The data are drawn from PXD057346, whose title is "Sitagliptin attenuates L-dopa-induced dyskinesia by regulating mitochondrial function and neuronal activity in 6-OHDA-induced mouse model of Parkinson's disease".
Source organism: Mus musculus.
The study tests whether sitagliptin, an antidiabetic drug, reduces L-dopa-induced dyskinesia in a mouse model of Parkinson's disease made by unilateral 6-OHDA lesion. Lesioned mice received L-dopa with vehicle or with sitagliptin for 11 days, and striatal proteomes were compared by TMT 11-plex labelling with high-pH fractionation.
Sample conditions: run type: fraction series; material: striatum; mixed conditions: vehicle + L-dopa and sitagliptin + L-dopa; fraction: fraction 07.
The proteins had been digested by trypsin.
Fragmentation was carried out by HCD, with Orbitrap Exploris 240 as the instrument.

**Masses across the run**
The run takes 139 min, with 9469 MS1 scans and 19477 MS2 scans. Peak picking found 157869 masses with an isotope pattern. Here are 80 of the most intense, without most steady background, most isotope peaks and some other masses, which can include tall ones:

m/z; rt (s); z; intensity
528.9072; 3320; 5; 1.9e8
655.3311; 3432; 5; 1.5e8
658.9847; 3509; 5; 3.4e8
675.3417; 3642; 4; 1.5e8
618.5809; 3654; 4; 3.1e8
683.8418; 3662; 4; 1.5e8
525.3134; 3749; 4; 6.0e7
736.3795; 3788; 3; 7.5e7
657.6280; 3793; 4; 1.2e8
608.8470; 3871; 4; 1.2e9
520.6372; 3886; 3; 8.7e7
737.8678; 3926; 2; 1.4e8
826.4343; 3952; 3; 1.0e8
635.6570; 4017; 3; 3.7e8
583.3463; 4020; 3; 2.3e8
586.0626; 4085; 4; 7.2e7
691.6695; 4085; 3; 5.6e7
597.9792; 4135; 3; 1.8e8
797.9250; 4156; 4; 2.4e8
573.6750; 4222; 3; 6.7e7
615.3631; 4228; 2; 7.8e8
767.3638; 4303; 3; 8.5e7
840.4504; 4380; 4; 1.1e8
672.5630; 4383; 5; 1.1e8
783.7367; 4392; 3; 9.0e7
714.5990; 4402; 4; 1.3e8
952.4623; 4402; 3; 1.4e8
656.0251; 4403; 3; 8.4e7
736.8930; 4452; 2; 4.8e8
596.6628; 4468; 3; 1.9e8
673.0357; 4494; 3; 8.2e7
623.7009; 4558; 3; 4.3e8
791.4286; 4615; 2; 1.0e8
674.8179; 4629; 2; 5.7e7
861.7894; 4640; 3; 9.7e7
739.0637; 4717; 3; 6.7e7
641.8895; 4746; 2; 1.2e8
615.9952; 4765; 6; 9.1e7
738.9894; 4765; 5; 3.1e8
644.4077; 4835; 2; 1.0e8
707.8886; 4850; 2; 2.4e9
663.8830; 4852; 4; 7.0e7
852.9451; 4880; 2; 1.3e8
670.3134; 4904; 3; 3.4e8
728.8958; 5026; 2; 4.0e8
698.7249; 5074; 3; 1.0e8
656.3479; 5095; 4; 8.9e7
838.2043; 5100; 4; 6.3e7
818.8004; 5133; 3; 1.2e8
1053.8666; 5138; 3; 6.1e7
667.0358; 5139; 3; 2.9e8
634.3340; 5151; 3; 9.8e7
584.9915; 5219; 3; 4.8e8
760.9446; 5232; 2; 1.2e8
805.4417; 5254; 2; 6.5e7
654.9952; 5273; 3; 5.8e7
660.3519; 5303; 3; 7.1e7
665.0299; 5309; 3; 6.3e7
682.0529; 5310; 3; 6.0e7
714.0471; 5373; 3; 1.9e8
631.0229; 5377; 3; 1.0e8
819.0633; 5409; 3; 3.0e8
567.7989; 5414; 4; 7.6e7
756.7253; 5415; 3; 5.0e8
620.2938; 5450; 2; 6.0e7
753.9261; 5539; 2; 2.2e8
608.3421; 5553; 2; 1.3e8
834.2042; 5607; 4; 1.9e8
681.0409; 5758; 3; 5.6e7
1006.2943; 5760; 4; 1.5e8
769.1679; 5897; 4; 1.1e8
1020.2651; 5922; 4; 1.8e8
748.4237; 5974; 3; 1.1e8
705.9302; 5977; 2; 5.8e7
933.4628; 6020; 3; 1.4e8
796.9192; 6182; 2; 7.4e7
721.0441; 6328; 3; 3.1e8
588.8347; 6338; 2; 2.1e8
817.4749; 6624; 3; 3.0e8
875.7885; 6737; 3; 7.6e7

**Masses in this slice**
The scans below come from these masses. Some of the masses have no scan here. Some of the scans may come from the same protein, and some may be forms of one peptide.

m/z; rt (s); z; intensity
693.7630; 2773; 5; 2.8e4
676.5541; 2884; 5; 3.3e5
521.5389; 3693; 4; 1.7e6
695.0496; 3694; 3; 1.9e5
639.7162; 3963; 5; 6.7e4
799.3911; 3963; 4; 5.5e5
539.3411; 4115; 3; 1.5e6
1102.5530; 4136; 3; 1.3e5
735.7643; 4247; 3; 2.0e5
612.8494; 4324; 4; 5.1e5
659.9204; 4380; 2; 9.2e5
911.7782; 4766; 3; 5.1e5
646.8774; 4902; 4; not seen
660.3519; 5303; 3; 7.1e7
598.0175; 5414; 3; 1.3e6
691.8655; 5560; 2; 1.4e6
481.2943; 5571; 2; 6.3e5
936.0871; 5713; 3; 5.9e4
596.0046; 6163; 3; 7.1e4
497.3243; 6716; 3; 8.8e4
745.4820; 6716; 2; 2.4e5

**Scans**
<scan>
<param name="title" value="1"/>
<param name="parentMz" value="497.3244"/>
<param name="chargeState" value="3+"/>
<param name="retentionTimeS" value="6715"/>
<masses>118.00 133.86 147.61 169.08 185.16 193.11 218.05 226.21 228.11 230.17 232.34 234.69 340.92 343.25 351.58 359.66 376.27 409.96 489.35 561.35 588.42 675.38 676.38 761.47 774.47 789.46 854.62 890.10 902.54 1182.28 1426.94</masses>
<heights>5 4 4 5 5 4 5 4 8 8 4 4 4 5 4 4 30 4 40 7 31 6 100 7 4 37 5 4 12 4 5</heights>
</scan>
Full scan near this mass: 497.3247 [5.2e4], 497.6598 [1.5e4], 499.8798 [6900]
Matches:
  [+229.1629]-IFADLIVLK[+229.1629] | firm, 99%
Protein: Alpha-1-acid glycoprotein 2 (Orm2, P07361)
Ions assigned:
b4 676.38
y2 489.35
b5 789.46
y3 588.42
y1 376.27
b6 902.54
intact tag 230.17
b3 561.35
a5 761.47
b1 343.25

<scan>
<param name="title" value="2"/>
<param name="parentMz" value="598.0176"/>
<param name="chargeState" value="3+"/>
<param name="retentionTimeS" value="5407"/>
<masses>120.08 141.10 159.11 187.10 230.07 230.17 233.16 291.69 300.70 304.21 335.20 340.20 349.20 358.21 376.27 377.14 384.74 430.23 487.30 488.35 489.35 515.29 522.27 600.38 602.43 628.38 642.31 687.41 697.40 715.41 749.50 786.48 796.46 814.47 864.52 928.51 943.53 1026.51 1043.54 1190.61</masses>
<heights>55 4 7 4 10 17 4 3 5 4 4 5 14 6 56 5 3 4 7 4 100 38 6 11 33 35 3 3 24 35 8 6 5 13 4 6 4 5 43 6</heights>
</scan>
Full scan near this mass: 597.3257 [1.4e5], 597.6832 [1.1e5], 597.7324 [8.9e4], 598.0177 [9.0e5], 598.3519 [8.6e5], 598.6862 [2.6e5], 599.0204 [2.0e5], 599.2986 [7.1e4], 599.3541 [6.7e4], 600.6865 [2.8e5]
Matches:
  [+229.1629]-GK[+100.0160]ISVNDFIIK[+229.1629] | good, 90%
Protein: Dihydrolipoyllysine-residue acetyltransferase component of pyruvate dehydrogenase complex, mitochondrial (Dlat, Q8BMF4)
Ions assigned:
y2 489.35
y1 376.27
imm. F 120.08
b7 1043.54
b2 515.29
b4 715.41
b3 628.38
y3 602.43
b4-H2O 697.40
intact tag 230.17
b4-H2O^2+ 349.20
b5 814.47
a3 600.38
int. ND 230.07
y4 749.50
int. SV-CO 159.11
a2 487.30
b4^2+ 358.21
b7^2+ 522.27
a5 786.48
b8 1190.61
b6 928.51
b7-NH3 1026.51
b5-H2O 796.46
int. NDF 377.14
y5 864.52
int. SV 187.10
a4 687.41

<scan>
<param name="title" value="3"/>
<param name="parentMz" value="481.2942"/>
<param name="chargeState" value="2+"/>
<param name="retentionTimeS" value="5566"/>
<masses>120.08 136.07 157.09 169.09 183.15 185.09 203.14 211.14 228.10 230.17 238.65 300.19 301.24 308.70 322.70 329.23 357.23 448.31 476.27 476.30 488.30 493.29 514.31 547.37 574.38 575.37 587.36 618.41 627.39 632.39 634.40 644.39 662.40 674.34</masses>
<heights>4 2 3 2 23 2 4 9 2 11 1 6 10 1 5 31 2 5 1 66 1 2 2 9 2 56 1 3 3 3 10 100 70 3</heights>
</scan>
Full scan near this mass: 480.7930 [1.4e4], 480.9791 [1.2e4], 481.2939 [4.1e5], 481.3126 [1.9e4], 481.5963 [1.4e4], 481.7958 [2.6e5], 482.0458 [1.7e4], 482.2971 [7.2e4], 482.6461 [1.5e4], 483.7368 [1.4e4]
Matches:
  [+229.1629]-VFVSPLA | good, 95%
Protein: Dihydrolipoyllysine-residue acetyltransferase component of pyruvate dehydrogenase complex, mitochondrial (Dlat, Q8BMF4)
Ions assigned:
b4-H2O 644.39
b4 662.40
b2 476.30
b3 575.37
b1 329.23
int. PL-CO 183.15
intact tag 230.17
a4 634.40
a1 301.24
a3 547.37
int. PL 211.14
y3 300.19
a2 448.31
y2 203.14
imm. F 120.08
int. SP-CO 157.09
int. SP 185.09

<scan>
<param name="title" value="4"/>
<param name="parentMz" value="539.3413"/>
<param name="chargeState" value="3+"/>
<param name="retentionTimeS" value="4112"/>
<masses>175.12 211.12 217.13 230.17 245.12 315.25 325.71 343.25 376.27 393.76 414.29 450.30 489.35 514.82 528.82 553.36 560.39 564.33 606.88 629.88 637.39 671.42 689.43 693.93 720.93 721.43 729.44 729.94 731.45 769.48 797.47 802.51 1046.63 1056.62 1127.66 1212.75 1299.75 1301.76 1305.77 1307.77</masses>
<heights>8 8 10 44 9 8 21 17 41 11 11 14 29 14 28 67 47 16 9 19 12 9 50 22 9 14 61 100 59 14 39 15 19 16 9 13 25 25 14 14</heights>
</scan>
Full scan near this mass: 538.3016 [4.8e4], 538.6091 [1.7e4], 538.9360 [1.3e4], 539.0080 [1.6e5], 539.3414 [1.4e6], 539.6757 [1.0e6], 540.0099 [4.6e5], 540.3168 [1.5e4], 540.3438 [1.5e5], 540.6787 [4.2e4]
Matches:
  [+229.1629]-IARPFIEALK[+229.1629] | firm, 99%
Protein: E1A-binding protein p400 (Ep400, Q8CHI8)
Ions assigned:
b3-NH3 553.36
y4 689.43
y3 560.39
intact tag 230.17
y1 376.27
b5-NH3 797.47
y2 489.35
b7^2+ 528.82
b4-NH3^2+ 325.71
y7 1046.63
b1 343.25
b8^2+ 564.33
b7 1056.62
y5 802.51
y9^2+ 637.39
b2 414.29
int. PF-CO 217.13
b8 1127.66
int. PF 245.12
y4-H2O 671.42
a1 315.25

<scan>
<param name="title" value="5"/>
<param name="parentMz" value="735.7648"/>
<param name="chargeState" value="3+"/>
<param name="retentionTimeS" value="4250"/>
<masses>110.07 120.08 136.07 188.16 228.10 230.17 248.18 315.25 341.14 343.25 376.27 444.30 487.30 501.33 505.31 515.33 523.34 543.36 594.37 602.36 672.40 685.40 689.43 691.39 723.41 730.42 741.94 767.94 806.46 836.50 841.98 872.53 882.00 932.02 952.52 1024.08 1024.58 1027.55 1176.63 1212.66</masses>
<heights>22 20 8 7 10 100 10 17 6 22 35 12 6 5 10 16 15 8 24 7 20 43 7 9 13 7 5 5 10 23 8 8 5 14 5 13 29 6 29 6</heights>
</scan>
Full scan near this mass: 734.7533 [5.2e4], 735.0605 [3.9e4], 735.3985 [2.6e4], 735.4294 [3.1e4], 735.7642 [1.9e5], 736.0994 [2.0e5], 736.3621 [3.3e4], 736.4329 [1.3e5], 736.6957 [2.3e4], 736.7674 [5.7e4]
Matches:
  [+229.1629]-ITVEK[+229.1629]PQDIEAFK[+229.1629] | firm, 99%
Protein: Dihydrolipoyllysine-residue acetyltransferase component of pyruvate dehydrogenase complex, mitochondrial (Dlat, Q8BMF4)
Ions assigned:
intact tag 230.17
b8^2+ 685.40
y1 376.27
y8 1176.63
y3 594.37
y5 836.50
b1 343.25
imm. F 120.08
b4 672.40
a1 315.25
b5^2+ 515.33
y2 523.34
y12^2+ 932.02
y4 723.41
b2 444.30
b10^2+ 806.46
b3 543.36
b11^2+ 841.98
int. PQD 341.14
int. EK[+229.1629] 487.30
b9^2+ 741.94

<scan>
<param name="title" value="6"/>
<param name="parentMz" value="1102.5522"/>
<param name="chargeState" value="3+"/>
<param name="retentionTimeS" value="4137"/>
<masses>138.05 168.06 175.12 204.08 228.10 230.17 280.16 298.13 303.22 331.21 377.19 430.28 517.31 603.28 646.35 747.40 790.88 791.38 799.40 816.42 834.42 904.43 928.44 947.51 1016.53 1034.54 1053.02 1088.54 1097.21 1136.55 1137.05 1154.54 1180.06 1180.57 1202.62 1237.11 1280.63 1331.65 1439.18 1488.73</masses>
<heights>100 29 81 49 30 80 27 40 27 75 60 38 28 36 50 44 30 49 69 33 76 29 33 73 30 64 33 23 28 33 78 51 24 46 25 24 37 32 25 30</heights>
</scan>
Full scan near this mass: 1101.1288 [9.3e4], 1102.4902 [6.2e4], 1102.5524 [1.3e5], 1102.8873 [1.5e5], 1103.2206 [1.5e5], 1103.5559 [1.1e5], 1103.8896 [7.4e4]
Matches:
  [+229.1629]-TVSETSLSPAPSLPEAAQRPEEPVPEAMR | firm, 99%
Protein: Ras-associating and dilute domain-containing protein (Radil, Q69Z89)
Ions assigned:
y1 175.12
intact tag 230.17
y21^2+ 13C 1137.05
b6 834.42
b1 331.21
b7 947.51
y7 799.40
b8 1034.54
y3 377.19
y10 1154.54
b4 646.35
y14^2+ 13C 791.38
y22^2+ 13C 1180.57
b5 747.40
int. PEA 298.13
b2 430.28
y5 603.28
y21^2+ 1136.55
y8 928.44
b6-H2O 816.42
y14^2+ 790.88
b8-H2O 1016.53
b3 517.31
a1 303.22
b10 1202.62
y22^2+ 1180.06

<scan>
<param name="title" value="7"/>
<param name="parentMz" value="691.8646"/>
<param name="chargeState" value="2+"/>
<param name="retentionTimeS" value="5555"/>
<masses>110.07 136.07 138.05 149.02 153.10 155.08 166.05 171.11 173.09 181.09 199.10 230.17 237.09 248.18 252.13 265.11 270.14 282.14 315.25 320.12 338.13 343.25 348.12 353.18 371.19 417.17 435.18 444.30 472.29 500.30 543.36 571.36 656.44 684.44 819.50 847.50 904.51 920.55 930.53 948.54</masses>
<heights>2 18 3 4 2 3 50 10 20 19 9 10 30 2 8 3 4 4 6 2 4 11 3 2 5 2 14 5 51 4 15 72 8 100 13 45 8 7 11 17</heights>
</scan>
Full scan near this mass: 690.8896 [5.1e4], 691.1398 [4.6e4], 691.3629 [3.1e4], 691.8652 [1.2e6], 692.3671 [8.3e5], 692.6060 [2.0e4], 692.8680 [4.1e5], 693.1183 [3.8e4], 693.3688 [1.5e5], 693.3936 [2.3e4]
Matches:
  [+229.1629]-IEVLYTPTAM[+15.9949] | firm, 99%
Protein: Cell adhesion molecule 3 (Cadm3, Q99N28)
Ions assigned:
b4 684.44
b3 571.36
b2 472.29
y1 166.05
b5 847.50
y2 237.09
y2-CH4SO 173.09
int. TP-H2O 181.09
imm. Y 136.07
b6 948.54
a3 543.36
y4 435.18
a5 819.50
b1 343.25
b6-H2O 930.53
intact tag 230.17
int. TP-CO 171.11
int. TP 199.10
int. PTA-H2O 252.13
a4 656.44
a6 920.55
a1 315.25
a2 444.30
y4-CH4SO 371.19
int. PTA 270.14
y3 338.13
int. YT 265.11
y4-H2O 417.17
y3-H2O 320.12

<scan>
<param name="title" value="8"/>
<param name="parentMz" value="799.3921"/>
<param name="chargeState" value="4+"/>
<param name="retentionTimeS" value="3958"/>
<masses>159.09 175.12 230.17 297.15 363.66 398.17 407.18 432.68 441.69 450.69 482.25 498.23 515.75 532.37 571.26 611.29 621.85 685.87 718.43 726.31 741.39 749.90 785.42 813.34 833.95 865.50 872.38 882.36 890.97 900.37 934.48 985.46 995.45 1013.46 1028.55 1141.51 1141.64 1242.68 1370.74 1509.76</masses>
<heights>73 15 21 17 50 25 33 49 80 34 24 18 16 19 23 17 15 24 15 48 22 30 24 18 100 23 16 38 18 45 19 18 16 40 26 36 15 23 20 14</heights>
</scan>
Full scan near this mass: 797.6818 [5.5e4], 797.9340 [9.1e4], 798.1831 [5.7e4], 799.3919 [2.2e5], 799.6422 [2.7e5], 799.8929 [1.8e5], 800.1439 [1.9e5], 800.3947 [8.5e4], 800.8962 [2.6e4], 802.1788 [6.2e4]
Matches:
  [+229.1629]-DHEDSSLQWSNPAQQTLYFGEK[+229.1629]R | firm, 99%
Protein: Cell adhesion molecule 3 (Cadm3, Q99N28)
Ions assigned:
y12^2+ 833.95
b6-H2O^2+ 441.69
imm. W 159.09
b4^2+ 363.66
b4 726.31
b6 900.37
b7 1013.46
b6-H2O 882.36
b8 1141.51
b6^2+ 450.69
b5^2+ 407.18
y10^2+ 749.90
y6 1028.55
b5-H2O^2+ 398.17
y11^2+ 785.42
b2 482.25
y9^2+ 685.87
y5 865.50
y8 1242.68
b8^2+ 571.26
y10-NH3^2+ 741.39
intact tag 230.17
y9 1370.74
y14^2+ 934.48
y2 532.37
y13^2+ 890.97
b5 813.34
a7 985.46
b7-H2O^2+ 498.23
b3 611.29
int. PAQ 297.15
b7-H2O 995.45
a6 872.38
y8^2+ 621.85
y7 1141.64
y4 718.43
y1 175.12

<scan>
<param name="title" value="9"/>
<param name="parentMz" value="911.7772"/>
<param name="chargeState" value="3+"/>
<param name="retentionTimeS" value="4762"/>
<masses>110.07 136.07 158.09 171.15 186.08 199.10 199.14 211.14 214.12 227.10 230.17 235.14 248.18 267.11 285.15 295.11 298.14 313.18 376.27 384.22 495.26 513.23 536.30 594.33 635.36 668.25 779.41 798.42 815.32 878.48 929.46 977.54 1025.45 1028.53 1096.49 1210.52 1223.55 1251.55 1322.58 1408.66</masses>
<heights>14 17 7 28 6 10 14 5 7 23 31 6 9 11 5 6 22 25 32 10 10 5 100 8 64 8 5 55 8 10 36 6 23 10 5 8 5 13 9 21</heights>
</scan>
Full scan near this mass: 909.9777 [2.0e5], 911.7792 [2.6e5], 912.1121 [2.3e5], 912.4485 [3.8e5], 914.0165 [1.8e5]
Matches:
  VVNAPIFHVNSDDPEAVMYVC[+57.0215]K[+229.1629] | firm, 99%
Protein: 2-oxoglutarate dehydrogenase complex component E1 (Ogdh, Q60597)
Ions assigned:
y2 536.30
y3 635.36
y4 798.42
y5 929.46
y1 376.27
intact tag 230.17
a2 171.15
b3 313.18
int. PE 227.10
int. PEA 298.14
b13 1408.66
imm. Y 136.07
b2 199.14
imm. H 110.07
int. MY-CO 267.11
b8 878.48
y6 1028.53
b4 384.22
int. PE-CO 199.10
int. PIFH 495.26
int. PIFHV 594.33
int. NA-CO 158.09
int. VN 214.12
b9 977.54
int. MY 295.11
int. NA 186.08
int. VNA 285.15
int. PI 211.14

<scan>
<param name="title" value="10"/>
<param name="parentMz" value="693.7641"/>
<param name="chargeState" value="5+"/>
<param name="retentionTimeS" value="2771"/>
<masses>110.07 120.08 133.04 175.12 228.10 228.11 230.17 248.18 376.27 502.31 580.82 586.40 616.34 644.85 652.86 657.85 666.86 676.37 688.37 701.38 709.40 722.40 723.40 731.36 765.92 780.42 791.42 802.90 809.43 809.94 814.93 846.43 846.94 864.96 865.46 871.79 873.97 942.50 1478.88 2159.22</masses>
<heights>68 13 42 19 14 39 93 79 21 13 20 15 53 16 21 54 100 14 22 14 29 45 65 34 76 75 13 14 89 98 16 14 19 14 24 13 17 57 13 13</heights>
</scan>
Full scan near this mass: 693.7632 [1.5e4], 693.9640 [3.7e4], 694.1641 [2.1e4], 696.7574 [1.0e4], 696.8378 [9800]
Matches:
  SSLREK[+229.1629]ETATLNC[+57.0215]QSSGSK[+229.1629]PAAQLTWR | good, 90%
Protein: Cell adhesion molecule 3 (Cadm3, Q99N28)
Ions assigned:
b10^2+ 666.86
y13^2+ 13C 809.94
intact tag 230.17
y13^2+ 809.43
y12^2+ 765.92
b12^2+ 780.42
b11^2+ 723.40
y8 942.50
b10-H2O^2+ 657.85
b9^2+ 616.34
y11^2+ 722.40
imm. C(cam) 133.04
y14-NH3^2+ 13C 865.46
b8^2+ 580.82
y1 175.12
y14-NH3^2+ 864.96
int. GSK[+229.1629] 502.31

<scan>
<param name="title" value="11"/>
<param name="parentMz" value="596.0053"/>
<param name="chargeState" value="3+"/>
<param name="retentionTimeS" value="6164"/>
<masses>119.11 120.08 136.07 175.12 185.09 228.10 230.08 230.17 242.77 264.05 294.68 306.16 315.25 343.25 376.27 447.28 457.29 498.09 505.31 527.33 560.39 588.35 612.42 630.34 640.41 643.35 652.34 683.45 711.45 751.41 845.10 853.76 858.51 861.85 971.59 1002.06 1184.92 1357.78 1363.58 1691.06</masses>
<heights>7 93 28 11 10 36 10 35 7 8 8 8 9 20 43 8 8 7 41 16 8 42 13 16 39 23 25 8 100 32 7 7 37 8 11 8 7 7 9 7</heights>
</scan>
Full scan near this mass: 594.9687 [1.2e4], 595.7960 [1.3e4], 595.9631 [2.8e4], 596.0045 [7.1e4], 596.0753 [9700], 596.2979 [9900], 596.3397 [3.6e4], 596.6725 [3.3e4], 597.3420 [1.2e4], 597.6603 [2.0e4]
Matches:
  [+229.1629]-LPSLAFLYM[+15.9949]EK[+229.1629] | firm, 99%
Protein: Prolargin (Prelp, Q9JK53)
Ions assigned:
b5 711.45
imm. F 120.08
y1 376.27
y3-CH4SO 588.35
y2 505.31
b4 640.41
b6 858.51
intact tag 230.17
y4-CH4SO 751.41
imm. Y 136.07
y3 652.34
b1 343.25
y8^2+ 630.34
b3 527.33
a4 612.42
b7 971.59
int. PS 185.09
a1 315.25
a5 683.45

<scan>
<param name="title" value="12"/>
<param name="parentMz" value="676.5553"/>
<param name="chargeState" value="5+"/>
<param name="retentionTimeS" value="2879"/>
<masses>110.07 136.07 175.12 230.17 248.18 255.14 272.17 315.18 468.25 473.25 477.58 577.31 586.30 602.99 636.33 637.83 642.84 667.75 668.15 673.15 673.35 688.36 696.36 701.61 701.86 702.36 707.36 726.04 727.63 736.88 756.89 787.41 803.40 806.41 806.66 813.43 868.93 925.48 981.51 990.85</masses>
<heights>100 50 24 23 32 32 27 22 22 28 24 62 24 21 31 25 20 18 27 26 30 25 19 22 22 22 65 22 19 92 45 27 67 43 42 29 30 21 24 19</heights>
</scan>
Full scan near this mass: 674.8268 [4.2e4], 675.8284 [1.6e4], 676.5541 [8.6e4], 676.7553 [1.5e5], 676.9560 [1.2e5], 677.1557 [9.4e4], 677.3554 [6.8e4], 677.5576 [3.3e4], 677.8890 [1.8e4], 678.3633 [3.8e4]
Matches:
  [+229.1629]-GADRSTSQRIEVLYTPTAMIRPEPAHPR | firm, 99%
Protein: Cell adhesion molecule 3 (Cadm3, Q99N28)
Ions assigned:
imm. H 110.07
y13^2+ 736.88
y7 803.40
b11-NH3^2+ 707.36
y5 577.31
imm. Y 136.07
b12-NH3^2+ 756.89
y2-NH3 255.14
b15^3+ 636.33
y15^2+ 868.93
parent-NH3^5+ 13C 673.35
b13-NH3^2+ 813.43
b3 473.25
y2 272.17
y14^2+ 787.41
parent-NH3^5+ 673.15
y11^2+ 637.83
y12^2+ 688.36
y1 175.12
b11^3+ 477.58
b9-NH3^2+ 586.30
intact tag 230.17
b4^2+ 315.18
b17^3+ 702.36
b18^3+ 726.04
y16^2+ 925.48
b10-NH3^2+ 642.84
b25^3+ 990.85

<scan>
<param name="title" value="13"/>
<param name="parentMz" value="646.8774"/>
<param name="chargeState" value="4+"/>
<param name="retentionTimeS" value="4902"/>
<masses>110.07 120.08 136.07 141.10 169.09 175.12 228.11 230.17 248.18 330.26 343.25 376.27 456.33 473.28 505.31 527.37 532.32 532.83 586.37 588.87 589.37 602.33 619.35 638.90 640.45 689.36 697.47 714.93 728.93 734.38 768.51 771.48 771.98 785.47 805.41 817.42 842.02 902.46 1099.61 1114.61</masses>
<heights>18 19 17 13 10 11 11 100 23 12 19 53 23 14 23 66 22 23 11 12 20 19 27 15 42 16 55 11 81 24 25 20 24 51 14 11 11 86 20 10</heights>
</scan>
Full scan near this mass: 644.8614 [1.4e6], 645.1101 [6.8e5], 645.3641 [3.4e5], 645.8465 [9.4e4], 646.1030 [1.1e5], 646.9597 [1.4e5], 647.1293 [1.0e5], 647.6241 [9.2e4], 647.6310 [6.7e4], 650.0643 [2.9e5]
Matches:
  [+229.1629]-ILAIGASEDK[+229.1629]LIPADNEK[+229.1629] | firm, 99%
Protein: Dihydrolipoyllysine-residue acetyltransferase component of pyruvate dehydrogenase complex, mitochondrial (Dlat, Q8BMF4)
Ions assigned:
intact tag 230.17
y6 902.46
b10^2+ 728.93
b3 527.37
b5 697.47
y1 376.27
b11^2+ 785.47
b4 640.45
y3 619.35
b6 768.51
y4 734.38
b2 456.33
y2 505.31
b9 1099.61
y3-NH3 602.33
b1 343.25
int. SEDK[+229.1629] 689.36
int. DK[+229.1629] 473.28
y5 805.41
int. PA-CO 141.10
int. DK[+229.1629]L 586.37
b12^2+ 842.02
int. PA 169.09

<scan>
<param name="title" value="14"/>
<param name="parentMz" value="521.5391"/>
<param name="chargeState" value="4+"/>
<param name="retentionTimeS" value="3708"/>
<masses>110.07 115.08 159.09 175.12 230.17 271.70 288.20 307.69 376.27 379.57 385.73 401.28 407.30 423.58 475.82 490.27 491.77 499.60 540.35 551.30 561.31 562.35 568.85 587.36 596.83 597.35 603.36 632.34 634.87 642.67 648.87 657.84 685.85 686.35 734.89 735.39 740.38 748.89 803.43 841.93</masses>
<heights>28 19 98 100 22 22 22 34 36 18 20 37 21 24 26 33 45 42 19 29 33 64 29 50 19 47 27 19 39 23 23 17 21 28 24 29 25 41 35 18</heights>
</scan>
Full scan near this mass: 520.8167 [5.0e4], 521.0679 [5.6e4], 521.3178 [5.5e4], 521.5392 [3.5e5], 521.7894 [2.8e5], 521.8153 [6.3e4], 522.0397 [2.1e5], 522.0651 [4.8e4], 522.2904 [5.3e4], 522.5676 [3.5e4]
Matches:
  [+229.1629]-LRDVGPDRAASEWLLR | firm, 99%
Protein: ATP synthase subunit s, mitochondrial (Dmac2l, Q9CRA7)
Ions assigned:
y1 175.12
imm. W 159.09
y4 587.36
b3-NH3 597.35
b7^2+ 491.77
b12^3+ 499.60
b12^2+ 748.89
y3 401.28
y6 803.43
b3^2+ 307.69
b8-NH3^2+ 561.31
y9^2+ 551.30
y13^2+ 735.39
y12^2+ 13C 686.35
b12-NH3^2+ 740.38
intact tag 230.17
y2 288.20
y12^2+ 685.85
b5^2+ 385.73
b10-NH3^2+ 632.34
b9-NH3^2+ 596.83
b13^2+ 841.93

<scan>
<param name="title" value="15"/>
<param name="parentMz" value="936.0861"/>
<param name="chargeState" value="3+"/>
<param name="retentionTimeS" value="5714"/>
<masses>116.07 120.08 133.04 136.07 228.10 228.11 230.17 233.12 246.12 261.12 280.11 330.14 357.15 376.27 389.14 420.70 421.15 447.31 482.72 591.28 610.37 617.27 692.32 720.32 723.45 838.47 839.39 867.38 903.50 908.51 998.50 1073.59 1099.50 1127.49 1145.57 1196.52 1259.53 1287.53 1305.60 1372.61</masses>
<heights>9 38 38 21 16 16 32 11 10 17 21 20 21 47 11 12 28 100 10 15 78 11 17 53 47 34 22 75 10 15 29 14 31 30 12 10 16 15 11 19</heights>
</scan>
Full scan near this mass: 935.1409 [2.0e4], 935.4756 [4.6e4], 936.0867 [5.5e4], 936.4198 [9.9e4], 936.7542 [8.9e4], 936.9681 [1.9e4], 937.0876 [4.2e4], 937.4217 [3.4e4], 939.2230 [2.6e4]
Matches:
  FTARDEFPYC[+57.0215]LTC[+57.0215]FC[+57.0215]DLYAK[+229.1629] | firm, 99%
Protein: Four and a half LIM domains protein 2 (Fhl2, O70433)
Ions assigned:
y2 447.31
y3 610.37
b7 867.38
b6 720.32
y1 376.27
y4 723.45
imm. F 120.08
imm. C(cam) 133.04
y5 838.47
intact tag 230.17
a9 1099.50
b9 1127.49
y6 998.50
int. PYC[+57.0215] 421.15
a7 839.39
imm. Y 136.07
a6 692.32
int. PY 261.12
a10 1259.53
b10 1287.53
b5 591.28
y7 1145.57
int. PY-CO 233.12
int. C[+57.0215]DL 389.14
y8 1305.60
b8^2+ 482.72

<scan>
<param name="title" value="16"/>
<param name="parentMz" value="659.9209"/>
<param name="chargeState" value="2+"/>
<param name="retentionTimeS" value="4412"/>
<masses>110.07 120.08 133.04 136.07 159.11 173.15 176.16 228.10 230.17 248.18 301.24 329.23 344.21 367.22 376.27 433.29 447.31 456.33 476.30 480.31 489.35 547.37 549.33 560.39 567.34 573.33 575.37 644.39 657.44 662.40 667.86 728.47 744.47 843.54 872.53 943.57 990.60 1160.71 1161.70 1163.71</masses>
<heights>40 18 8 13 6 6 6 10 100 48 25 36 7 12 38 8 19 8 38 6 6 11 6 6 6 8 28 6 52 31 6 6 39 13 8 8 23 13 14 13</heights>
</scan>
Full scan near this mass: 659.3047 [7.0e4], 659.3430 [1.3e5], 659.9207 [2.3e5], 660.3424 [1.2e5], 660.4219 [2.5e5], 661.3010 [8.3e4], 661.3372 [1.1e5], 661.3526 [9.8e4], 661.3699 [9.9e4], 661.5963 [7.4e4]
Against scan 3, this peptide measures about 357.25 Da heavier. Shared peaks include that scan's b1, b2, b3 and b4. Shifted by that mass: scan 3's y2 to 560.39 (y3 here), y3 to 657.44 (y4 here).
Matches:
  [+229.1629]-VFVSPLAK[+229.1629] | firm, 99%
Protein: Dihydrolipoyllysine-residue acetyltransferase component of pyruvate dehydrogenase complex, mitochondrial (Dlat, Q8BMF4)
Ions assigned:
intact tag 230.17
y4 657.44
y5 744.47
y1 376.27
b2 476.30
b1 329.23
b4 662.40
b3 575.37
a1 301.24
y7 990.60
y2 447.31
imm. F 120.08
y6 843.54
a3 547.37
b6 872.53
b7 943.57
y3 560.39
b4-H2O 644.39

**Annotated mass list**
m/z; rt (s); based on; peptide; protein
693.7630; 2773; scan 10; SSLREK[+229.1629]ETATLNC[+57.0215]QSSGSK[+229.1629]PAAQLTWR; Cadm3
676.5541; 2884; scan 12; [+229.1629]-GADRSTSQRIEVLYTPTAMIRPEPAHPR; Cadm3
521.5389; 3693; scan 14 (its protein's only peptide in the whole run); [+229.1629]-LRDVGPDRAASEWLLR; Dmac2l (rests on one peptide)
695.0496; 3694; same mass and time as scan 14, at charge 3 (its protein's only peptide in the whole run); [+229.1629]-LRDVGPDRAASEWLLR; Dmac2l (rests on one peptide)
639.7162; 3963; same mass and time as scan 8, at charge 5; [+229.1629]-DHEDSSLQWSNPAQQTLYFGEK[+229.1629]R; Cadm3
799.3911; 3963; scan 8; [+229.1629]-DHEDSSLQWSNPAQQTLYFGEK[+229.1629]R; Cadm3
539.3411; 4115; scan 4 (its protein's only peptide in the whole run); [+229.1629]-IARPFIEALK[+229.1629]; Ep400 (rests on one peptide)
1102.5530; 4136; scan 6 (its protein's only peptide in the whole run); [+229.1629]-TVSETSLSPAPSLPEAAQRPEEPVPEAMR; Radil (rests on one peptide)
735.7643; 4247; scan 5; [+229.1629]-ITVEK[+229.1629]PQDIEAFK[+229.1629]; Dlat
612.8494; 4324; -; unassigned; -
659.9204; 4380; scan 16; [+229.1629]-VFVSPLAK[+229.1629]; Dlat
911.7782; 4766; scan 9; VVNAPIFHVNSDDPEAVMYVC[+57.0215]K[+229.1629]; Ogdh
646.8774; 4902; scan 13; [+229.1629]-ILAIGASEDK[+229.1629]LIPADNEK[+229.1629]; Dlat
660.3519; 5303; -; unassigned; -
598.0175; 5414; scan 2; [+229.1629]-GK[+100.0160]ISVNDFIIK[+229.1629]; Dlat
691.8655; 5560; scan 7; [+229.1629]-IEVLYTPTAM[+15.9949]; Cadm3
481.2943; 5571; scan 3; [+229.1629]-VFVSPLA; Dlat
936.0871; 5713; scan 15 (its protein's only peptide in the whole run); FTARDEFPYC[+57.0215]LTC[+57.0215]FC[+57.0215]DLYAK[+229.1629]; Fhl2 (rests on one peptide)
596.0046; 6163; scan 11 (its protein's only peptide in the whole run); [+229.1629]-LPSLAFLYM[+15.9949]EK[+229.1629]; Prelp (rests on one peptide)
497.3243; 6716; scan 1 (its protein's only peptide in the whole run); [+229.1629]-IFADLIVLK[+229.1629]; Orm2 (rests on one peptide)
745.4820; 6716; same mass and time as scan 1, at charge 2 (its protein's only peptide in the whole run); [+229.1629]-IFADLIVLK[+229.1629]; Orm2 (rests on one peptide)

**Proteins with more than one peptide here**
- Scans 2, 3, 5, 13 and 16: 5 peptides of Dihydrolipoyllysine-residue acetyltransferase component of pyruvate dehydrogenase complex, mitochondrial (Dlat, Q8BMF4). These scans cover residues 164-176, 350-357, 467-477 and 582-599 of its 642 residues.
- Scans 7, 8, 10 and 12: 4 peptides of Cell adhesion molecule 3 (Cadm3, Q99N28). These scans cover residues 52-74, 138-164 and 216-243 of its 396 residues.